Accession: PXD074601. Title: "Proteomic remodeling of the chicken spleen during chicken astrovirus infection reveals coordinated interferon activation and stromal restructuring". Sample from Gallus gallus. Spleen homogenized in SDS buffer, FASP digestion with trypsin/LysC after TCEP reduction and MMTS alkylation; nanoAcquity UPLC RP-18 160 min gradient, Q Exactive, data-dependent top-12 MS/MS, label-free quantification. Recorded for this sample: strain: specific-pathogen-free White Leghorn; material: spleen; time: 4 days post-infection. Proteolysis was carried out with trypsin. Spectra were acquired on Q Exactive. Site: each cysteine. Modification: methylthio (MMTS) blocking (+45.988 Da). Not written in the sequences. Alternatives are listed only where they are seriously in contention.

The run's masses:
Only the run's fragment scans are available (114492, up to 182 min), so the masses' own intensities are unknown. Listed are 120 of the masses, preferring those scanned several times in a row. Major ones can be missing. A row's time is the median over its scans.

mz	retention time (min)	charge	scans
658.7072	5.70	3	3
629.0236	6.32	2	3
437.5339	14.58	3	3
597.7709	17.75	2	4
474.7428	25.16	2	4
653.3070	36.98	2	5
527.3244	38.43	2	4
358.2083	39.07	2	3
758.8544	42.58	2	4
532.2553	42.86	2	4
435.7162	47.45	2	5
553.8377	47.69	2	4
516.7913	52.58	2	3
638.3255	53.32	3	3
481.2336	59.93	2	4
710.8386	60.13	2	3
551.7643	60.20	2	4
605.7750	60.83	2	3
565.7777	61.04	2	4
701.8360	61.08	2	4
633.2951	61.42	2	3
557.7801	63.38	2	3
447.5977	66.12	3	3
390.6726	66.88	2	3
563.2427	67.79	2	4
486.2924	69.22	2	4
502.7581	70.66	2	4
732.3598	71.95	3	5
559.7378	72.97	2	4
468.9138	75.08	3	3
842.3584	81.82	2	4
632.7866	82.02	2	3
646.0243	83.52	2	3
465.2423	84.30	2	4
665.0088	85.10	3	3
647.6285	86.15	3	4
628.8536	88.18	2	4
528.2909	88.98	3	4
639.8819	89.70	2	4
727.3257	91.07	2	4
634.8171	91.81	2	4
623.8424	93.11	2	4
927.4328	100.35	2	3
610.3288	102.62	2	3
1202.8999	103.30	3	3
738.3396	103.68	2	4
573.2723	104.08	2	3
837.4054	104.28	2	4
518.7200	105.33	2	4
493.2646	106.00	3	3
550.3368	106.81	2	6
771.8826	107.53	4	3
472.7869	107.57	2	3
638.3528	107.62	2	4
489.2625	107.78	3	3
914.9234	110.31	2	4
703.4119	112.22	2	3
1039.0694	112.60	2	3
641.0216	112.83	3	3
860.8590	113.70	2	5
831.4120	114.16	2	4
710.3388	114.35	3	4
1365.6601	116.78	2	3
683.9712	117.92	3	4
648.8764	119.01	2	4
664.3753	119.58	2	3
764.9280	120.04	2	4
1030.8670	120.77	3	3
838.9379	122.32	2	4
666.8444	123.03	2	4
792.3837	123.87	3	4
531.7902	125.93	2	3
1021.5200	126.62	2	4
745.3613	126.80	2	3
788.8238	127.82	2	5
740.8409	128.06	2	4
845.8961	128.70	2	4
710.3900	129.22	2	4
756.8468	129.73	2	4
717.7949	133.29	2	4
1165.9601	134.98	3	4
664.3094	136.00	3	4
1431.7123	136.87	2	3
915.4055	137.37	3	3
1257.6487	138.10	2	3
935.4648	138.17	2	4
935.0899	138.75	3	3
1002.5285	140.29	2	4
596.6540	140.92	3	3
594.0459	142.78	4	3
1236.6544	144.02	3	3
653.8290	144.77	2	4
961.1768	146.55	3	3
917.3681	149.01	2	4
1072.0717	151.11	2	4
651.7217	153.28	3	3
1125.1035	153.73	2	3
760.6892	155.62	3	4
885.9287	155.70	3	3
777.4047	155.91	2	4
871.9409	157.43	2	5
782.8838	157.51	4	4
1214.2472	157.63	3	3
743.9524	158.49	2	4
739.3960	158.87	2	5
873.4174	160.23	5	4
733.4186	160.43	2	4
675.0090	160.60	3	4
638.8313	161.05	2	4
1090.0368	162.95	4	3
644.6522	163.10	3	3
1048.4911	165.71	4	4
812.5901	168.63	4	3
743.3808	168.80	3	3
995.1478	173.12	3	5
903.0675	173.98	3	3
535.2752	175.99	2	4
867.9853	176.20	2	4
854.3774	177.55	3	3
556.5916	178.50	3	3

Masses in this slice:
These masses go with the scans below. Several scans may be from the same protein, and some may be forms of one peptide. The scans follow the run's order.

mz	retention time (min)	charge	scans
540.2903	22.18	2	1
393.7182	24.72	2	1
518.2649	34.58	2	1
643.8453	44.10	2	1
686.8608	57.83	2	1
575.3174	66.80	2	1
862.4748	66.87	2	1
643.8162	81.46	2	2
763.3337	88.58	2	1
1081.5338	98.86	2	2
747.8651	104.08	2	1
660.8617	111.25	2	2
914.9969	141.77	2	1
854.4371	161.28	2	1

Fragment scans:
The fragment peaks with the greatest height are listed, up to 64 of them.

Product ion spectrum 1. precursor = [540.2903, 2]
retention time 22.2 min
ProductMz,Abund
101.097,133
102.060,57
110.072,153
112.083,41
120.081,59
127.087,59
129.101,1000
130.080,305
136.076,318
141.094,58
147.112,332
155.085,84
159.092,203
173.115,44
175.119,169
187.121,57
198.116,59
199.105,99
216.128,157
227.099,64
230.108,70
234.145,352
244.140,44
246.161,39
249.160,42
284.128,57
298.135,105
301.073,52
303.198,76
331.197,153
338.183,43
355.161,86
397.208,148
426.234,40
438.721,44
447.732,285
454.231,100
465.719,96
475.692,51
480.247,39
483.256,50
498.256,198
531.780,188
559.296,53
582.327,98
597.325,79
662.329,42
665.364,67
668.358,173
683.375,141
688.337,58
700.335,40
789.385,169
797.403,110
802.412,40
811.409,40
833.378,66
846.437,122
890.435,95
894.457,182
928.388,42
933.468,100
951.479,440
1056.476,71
Interpreted peaks:
147.112,y1
234.145,y2
397.208,y3
498.256,y4
597.325,y5
668.358,y6
797.403,y7
894.457,y8
447.732,y8(2+)
951.479,y9
483.256,b5
582.327,b6
683.375,b7
846.437,b8
933.468,b9
129.101,y1-H2O
480.247,y4-H2O
665.364,b7-H2O
531.780,parent-NH3(2+)
355.161,internal-GPEA
136.076,Y immonium
Putative IDs: {"KGPEAVTYSK": 0.99}
Source protein: Delta(3,5)-Delta(2,4)-dienoyl-CoA isomerase, mitochondrial (ECH1, A0A8V0Y2T0)

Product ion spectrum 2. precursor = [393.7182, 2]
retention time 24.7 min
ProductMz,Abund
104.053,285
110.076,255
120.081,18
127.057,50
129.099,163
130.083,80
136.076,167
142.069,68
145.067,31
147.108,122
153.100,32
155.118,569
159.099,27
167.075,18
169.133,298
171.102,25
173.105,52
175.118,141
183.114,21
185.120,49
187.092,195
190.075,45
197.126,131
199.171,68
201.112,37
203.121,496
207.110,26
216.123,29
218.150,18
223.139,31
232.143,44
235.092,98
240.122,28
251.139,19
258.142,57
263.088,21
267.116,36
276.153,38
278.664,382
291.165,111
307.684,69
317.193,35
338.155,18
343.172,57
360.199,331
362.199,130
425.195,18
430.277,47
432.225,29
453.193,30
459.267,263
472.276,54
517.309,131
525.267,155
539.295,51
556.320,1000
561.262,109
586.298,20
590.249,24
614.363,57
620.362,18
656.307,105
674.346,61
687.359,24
Interpreted peaks:
175.118,y1
232.143,y2
360.199,y3
459.267,y4
556.320,y5
278.664,y5(2+)
687.359,y6
343.172,y3-NH3
539.295,y5-NH3
203.121,a2
104.053,M immonium
Putative IDs: {"VMPVQGR": 0.99}
Source protein: Delta(3,5)-Delta(2,4)-dienoyl-CoA isomerase, mitochondrial (ECH1, A0A8V0Y2T0)

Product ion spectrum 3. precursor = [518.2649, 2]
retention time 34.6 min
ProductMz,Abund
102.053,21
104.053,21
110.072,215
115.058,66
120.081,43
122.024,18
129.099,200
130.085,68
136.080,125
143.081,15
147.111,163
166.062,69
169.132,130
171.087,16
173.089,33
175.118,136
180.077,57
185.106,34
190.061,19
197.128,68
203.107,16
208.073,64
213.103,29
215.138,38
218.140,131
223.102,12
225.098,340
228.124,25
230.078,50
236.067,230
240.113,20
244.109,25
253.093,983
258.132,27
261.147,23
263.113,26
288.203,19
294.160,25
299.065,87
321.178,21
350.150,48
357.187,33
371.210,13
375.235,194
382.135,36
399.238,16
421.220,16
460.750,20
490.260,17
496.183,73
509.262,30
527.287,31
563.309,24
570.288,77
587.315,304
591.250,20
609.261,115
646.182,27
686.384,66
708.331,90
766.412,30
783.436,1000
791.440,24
Interpreted peaks:
175.118,y1
288.203,y2
375.235,y3
490.260,y4
587.315,y5
294.160,y5(2+)
686.384,y6
783.436,y7
460.750,y8(2+)
253.093,b2
350.150,b3
570.288,y5-NH3
766.412,y7-NH3
225.098,a2
509.262,parent-H2O(2+)
169.132,internal-PV-CO
197.128,internal-PV
110.072,H immonium
Putative IDs: {"DHPVPDSLR": 0.99}
Source protein: Delta(3,5)-Delta(2,4)-dienoyl-CoA isomerase, mitochondrial (ECH1, A0A8V0Y2T0)

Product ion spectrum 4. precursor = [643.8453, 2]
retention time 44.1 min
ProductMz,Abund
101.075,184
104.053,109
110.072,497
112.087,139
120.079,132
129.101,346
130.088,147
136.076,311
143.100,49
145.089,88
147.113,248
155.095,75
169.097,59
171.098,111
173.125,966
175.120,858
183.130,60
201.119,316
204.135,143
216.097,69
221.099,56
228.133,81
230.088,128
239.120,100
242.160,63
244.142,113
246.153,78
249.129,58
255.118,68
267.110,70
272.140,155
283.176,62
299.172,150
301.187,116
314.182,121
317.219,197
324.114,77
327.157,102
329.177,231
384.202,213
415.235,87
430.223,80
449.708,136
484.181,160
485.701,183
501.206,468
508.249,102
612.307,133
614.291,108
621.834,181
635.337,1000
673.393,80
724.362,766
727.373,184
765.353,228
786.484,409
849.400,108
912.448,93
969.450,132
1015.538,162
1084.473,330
Interpreted peaks:
175.120,y1
673.393,y6
786.484,y7
1015.538,y9
272.140,b2
501.206,b4
614.291,b5
727.373,b6
912.448,b8
484.181,b4-NH3
244.142,a2
635.337,parent-NH3(2+)
299.172,internal-IGQ
112.087,R-NH3 immonium
Putative IDs: {"RDNDLIGQTVR": 0.99}
Source protein: Transcription elongation factor SPT5 (SUPT5H, Q5ZI08)

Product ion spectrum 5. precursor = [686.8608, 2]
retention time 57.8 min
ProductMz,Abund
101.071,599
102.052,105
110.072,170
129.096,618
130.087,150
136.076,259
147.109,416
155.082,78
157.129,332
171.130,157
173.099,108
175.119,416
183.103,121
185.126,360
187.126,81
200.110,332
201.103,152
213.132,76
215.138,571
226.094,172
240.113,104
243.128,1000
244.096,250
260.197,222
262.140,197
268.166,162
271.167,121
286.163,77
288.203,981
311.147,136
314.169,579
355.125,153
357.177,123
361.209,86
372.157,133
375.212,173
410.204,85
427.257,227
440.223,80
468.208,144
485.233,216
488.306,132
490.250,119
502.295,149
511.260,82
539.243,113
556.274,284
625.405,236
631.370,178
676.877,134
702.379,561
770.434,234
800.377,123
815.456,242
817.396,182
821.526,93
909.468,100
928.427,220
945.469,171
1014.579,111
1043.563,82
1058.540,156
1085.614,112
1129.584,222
Interpreted peaks:
262.140,y2
361.209,y3
490.250,y4
817.396,y7
945.469,y8
1058.540,y9
1129.584,y10
314.169,b3
427.257,b4
130.087,y1-NH3
800.377,y7-NH3
928.427,y8-NH3
215.138,a2
357.177,internal-QEV
101.071,Q immonium
Putative IDs: {"LEALQQAQEVDK selected as M+1": 0.99}
Source protein: Ribosome quality control complex subunit NEMF (NEMF, A0A8V0Z307)

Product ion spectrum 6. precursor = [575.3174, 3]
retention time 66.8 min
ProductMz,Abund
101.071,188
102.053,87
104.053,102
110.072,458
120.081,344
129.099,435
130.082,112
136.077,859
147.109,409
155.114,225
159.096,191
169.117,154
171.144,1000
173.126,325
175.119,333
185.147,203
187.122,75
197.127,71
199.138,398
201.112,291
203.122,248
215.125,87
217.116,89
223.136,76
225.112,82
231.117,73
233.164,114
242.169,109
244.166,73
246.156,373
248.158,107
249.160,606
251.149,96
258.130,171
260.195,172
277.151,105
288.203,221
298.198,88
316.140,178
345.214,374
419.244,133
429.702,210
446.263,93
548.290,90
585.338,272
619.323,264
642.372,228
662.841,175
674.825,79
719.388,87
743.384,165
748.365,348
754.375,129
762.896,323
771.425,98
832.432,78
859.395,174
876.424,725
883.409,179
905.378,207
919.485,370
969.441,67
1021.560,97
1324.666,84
Interpreted peaks:
248.158,y2
345.214,y3
446.263,y4
642.372,y6
771.425,y7
1021.560,y9
619.323,y11(2+)
1324.666,y12
662.841,y12(2+)
719.388,y13(2+)
762.896,y14(2+)
754.375,y14-NH3(2+)
110.072,H immonium
Putative IDs: {"VVSISSEHLEPVTPTK selected as M+1": 0.99}
Source protein: Transcription elongation factor SPT5 (SUPT5H, Q5ZI08)

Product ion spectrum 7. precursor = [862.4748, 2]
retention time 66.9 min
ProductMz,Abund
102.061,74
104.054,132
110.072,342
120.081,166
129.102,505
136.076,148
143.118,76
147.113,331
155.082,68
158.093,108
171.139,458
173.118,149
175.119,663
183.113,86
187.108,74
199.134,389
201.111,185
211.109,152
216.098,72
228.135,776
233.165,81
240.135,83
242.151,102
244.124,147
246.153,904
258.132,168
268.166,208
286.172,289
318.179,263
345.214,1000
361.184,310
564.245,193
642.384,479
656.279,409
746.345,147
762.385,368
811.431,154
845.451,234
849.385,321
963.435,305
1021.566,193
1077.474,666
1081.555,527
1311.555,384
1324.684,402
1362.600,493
Interpreted peaks:
147.113,y1
345.214,y3
642.384,y6
1021.566,y9
1324.684,y12
1081.555,b10
129.102,y1-H2O
268.166,b3-H2O
110.072,H immonium
Putative IDs: {"VVSISSEHLEPVTPTK selected as M+1": 0.85}
Source protein: Transcription elongation factor SPT5 (SUPT5H, Q5ZI08)

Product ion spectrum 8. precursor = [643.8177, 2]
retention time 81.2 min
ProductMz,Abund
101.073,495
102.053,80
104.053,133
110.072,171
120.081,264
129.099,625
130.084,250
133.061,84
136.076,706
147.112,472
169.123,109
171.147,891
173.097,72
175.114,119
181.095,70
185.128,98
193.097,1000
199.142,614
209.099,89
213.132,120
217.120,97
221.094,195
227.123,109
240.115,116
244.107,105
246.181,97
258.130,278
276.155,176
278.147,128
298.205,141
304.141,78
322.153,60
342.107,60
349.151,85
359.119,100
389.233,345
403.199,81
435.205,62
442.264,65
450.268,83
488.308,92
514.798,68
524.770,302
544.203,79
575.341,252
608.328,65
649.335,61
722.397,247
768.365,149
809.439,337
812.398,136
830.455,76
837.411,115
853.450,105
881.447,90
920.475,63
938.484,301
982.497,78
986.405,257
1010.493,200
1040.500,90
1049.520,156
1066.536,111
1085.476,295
Interpreted peaks:
147.112,y1
276.155,y2
389.233,y3
488.308,y4
575.341,y5
722.397,y6
809.439,y7
938.484,y8
1066.536,y9
221.094,b2
349.151,b3
130.084,y1-NH3
920.475,y8-H2O
1049.520,y9-NH3
524.770,y9-H2O(2+)
193.097,a2
120.081,F immonium
136.076,Y immonium
Putative IDs: {"GYQESFSVLEK": 0.99}
Source protein: Delta(3,5)-Delta(2,4)-dienoyl-CoA isomerase, mitochondrial (ECH1, A0A8V0Y2T0)
Further peaks fit a co-eluting peptide: VVVCDNGTGFVK (2+, m/z 642.31): b2 199.142, y2 246.181, y4 450.268, y8 837.411, y9 986.405, y10 1085.476

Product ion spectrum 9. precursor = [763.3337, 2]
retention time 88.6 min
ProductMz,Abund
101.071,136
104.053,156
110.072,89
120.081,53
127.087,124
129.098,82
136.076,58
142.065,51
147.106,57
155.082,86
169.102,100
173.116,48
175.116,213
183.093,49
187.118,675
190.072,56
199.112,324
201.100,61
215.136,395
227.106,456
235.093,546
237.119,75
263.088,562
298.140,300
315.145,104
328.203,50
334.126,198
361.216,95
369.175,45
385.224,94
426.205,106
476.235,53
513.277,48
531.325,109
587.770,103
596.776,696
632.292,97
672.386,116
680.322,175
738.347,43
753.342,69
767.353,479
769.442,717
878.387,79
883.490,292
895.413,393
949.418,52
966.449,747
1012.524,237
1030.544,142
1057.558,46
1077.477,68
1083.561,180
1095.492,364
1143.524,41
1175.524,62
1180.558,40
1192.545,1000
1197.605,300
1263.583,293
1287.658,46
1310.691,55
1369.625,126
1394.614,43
Interpreted peaks:
175.116,y1
361.216,y3
531.325,y5
680.322,y6
767.353,y7
895.413,y8
966.449,y9
1095.492,y10
1192.545,y11
596.776,y11(2+)
1263.583,y12
632.292,y12(2+)
1394.614,y13
263.088,b2
334.126,b3
878.387,y8-NH3
949.418,y9-NH3
1077.477,y10-H2O
1175.524,y11-NH3
587.770,y11-H2O(2+)
235.093,a2
298.140,internal-APE
369.175,internal-APEA
101.071,Q immonium
104.053,M immonium
Putative IDs: {"MMAPEAQSCGLVSR": 0.99}
Source protein: Delta(3,5)-Delta(2,4)-dienoyl-CoA isomerase, mitochondrial (ECH1, A0A8V0Y2T0)
Further peaks fit a co-eluting peptide: TLINAENPPMAVVR (2+, m/z 762.91): y6 672.386, y7 769.442, y9 1012.524, y10 1083.561, y11 1197.605, y12 1310.691

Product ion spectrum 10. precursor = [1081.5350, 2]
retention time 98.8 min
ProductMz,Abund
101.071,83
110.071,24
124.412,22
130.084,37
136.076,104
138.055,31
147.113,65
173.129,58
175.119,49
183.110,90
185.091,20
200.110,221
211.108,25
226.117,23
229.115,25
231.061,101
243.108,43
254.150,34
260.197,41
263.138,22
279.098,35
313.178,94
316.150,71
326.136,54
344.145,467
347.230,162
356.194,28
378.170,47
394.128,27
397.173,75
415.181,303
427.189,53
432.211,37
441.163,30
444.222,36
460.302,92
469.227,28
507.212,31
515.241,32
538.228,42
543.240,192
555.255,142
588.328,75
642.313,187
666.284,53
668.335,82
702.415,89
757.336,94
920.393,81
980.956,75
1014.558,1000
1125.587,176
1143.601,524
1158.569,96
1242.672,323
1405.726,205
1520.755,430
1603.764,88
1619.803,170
Interpreted peaks:
147.113,y1
260.197,y2
347.230,y3
702.415,y6
1014.558,y9
1143.601,y10
1242.672,y11
1405.726,y12
1520.755,y13
231.061,b2
344.145,b3
415.181,b4
543.240,b5
642.313,b6
757.336,b7
920.393,b8
130.084,y1-NH3
1125.587,y10-H2O
326.136,b3-H2O
397.173,b4-H2O
316.150,a3
185.091,internal-PS
243.108,internal-QN
263.138,internal-YV
279.098,internal-DY
356.194,internal-NQI
507.212,internal-DYVE
555.255,internal-PSQNQ
668.335,internal-PSQNQI
101.071,Q immonium
136.076,Y immonium
Putative IDs: {"DDIAQVDYVEPSQNQISLK": 0.99}
Source protein: Transcription elongation factor SPT5 (SUPT5H, Q5ZI08)

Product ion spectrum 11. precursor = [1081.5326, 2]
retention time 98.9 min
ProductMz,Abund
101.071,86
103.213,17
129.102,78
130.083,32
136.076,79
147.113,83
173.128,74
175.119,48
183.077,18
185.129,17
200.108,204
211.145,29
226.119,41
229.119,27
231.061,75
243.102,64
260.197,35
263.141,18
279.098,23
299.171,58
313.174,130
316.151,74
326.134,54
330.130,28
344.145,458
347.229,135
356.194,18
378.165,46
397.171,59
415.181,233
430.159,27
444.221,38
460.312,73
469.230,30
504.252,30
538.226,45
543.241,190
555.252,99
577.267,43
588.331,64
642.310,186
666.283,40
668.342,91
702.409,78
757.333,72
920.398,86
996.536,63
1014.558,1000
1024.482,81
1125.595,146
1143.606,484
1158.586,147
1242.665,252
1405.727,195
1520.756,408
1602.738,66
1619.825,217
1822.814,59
Same precursor as scan 10 and at about the same time. Shared peaks include scan 10's y2, y3, y6, y9, y10, y11, y12 and y13.
Interpreted peaks:
147.113,y1
260.197,y2
347.229,y3
460.312,y4
702.409,y6
1014.558,y9
1143.606,y10
1242.665,y11
1405.727,y12
1520.756,y13
1619.825,y14
231.061,b2
344.145,b3
415.181,b4
543.241,b5
642.310,b6
757.333,b7
920.398,b8
129.102,y1-H2O
996.536,y9-H2O
1125.595,y10-H2O
326.134,b3-H2O
397.171,b4-H2O
316.151,a3
185.129,internal-IA
229.119,internal-DI
263.141,internal-YV
279.098,internal-DY
299.171,internal-AQV
356.194,internal-NQI
378.165,internal-VDY
555.252,internal-PSQNQ
101.071,Q immonium
136.076,Y immonium
Putative IDs: {"DDIAQVDYVEPSQNQISLK": 0.99}
Source protein: Transcription elongation factor SPT5 (SUPT5H, Q5ZI08)

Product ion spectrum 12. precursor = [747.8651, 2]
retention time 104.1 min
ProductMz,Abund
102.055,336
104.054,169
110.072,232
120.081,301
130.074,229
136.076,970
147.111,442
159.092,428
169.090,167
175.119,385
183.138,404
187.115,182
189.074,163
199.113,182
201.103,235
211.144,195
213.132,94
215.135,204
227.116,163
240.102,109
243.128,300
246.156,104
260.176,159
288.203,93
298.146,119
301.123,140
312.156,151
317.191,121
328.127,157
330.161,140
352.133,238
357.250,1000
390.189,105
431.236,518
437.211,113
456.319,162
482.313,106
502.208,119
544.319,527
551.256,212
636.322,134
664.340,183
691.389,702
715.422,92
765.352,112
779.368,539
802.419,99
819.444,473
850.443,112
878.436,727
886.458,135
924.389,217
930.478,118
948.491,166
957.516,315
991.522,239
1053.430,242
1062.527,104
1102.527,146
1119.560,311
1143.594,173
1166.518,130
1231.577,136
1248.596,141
Interpreted peaks:
147.111,y1
357.250,y3
456.319,y4
715.422,y6
957.516,y8
1143.594,y9
352.133,b3
502.208,internal-NQQM
104.054,M immonium
136.076,Y immonium
159.092,W immonium
Putative IDs: {"MGYWNQQMVPIK": 0.99}
Source protein: Transcription elongation factor SPT5 (SUPT5H, Q5ZI08)

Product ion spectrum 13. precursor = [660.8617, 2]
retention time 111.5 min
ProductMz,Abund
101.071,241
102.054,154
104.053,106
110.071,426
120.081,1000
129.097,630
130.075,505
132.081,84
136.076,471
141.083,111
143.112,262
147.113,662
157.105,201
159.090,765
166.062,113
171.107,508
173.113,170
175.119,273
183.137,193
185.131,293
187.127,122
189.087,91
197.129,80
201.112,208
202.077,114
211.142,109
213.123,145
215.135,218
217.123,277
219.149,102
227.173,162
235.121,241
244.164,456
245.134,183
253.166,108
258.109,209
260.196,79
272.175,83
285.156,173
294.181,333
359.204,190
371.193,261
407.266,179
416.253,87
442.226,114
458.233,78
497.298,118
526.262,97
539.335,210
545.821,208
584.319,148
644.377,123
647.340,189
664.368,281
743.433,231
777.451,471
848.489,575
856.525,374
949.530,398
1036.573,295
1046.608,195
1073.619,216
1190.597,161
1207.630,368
Interpreted peaks: nothing assigned
Putative IDs: unassigned

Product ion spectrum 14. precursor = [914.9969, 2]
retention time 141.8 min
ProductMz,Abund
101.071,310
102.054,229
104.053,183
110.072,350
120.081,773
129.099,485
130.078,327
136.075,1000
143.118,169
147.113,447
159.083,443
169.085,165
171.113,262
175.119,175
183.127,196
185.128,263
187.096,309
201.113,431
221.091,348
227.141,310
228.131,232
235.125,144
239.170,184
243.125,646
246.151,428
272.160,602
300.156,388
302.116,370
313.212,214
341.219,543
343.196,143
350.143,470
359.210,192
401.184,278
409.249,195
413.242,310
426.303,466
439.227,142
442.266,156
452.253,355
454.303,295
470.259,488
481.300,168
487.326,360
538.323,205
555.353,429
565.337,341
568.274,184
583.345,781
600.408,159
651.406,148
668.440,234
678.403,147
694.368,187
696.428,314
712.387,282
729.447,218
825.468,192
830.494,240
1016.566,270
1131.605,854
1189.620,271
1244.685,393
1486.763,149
Interpreted peaks:
147.113,y1
487.326,y5
600.408,y6
729.447,y7
830.494,y8
1016.566,y9
1131.605,y10
1244.685,y11
1486.763,y13
272.160,b3
343.196,b4
439.227,b5-H2O
568.274,b6-NH3
101.071,Q immonium
102.054,E immonium
Putative IDs: {"SALANQIDWTEIGAIVK": 0.99}
Source protein: Ribosome quality control complex subunit NEMF (NEMF, A0A8V0Z307)

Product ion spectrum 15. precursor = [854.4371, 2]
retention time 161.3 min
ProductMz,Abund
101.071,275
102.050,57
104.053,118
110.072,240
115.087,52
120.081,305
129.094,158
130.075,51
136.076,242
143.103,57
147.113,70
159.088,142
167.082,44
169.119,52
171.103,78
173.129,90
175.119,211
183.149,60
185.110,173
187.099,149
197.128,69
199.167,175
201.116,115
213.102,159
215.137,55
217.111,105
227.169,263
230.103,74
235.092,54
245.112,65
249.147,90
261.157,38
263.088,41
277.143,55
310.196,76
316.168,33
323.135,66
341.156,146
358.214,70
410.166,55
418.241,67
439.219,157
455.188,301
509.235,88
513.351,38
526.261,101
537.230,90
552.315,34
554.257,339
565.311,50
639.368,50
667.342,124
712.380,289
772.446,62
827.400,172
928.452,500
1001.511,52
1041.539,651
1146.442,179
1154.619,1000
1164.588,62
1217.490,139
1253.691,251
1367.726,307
Interpreted peaks:
175.119,y1
418.241,y4
565.311,y5
712.380,y6
827.400,y7
928.452,y8
1041.539,y9
1154.619,y10
1253.691,y11
1367.726,y12
455.188,b4
554.257,b5
667.342,b6
323.135,b3-H2O
537.230,b5-NH3
526.261,a5
197.128,internal-IT-H2O
215.137,internal-IT
552.315,internal-PQNVL
101.071,Q immonium
120.081,F immonium
Putative IDs: {"DPQNVLITDFFGSVR": 0.99}
Source protein: GPI-anchor transamidase (PIGK, Q5F451)

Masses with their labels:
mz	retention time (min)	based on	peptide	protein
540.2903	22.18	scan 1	KGPEAVTYSK	ECH1
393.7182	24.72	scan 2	VMPVQGR	ECH1
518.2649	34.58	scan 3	DHPVPDSLR	ECH1
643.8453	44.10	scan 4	RDNDLIGQTVR	SUPT5H
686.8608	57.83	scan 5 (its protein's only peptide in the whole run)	LEALQQAQEVDK selected as M+1	NEMF (rests on one peptide)
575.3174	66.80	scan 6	VVSISSEHLEPVTPTK selected as M+1	SUPT5H
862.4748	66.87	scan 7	VVSISSEHLEPVTPTK selected as M+1	SUPT5H
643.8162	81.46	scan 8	GYQESFSVLEK	ECH1
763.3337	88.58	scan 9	MMAPEAQSCGLVSR	ECH1
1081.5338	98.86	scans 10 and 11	DDIAQVDYVEPSQNQISLK	SUPT5H
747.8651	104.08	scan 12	MGYWNQQMVPIK	SUPT5H
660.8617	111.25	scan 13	unlabelled	-
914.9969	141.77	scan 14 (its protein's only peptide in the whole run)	SALANQIDWTEIGAIVK	NEMF (rests on one peptide)
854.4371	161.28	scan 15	DPQNVLITDFFGSVR	PIGK

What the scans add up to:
- Scans 1, 2, 3, 8 and 9: 5 peptides of Delta(3,5)-Delta(2,4)-dienoyl-CoA isomerase, mitochondrial (ECH1, A0A8V0Y2T0). These scans cover residues 189-195, 277-287, 361-374, 413-421 and 447-456 of its 457 residues.
- Scans 4, 6, 7, 10, 11 and 12: 4 peptides of Transcription elongation factor SPT5 (SUPT5H, Q5ZI08). These scans cover residues 244-255, 285-303, 693-703 and 1014-1029 of its 1079 residues.
- Scans 5 and 14: 2 peptides of Ribosome quality control complex subunit NEMF (NEMF, A0A8V0Z307). These scans cover residues 335-346 and 368-384 of its 1071 residues.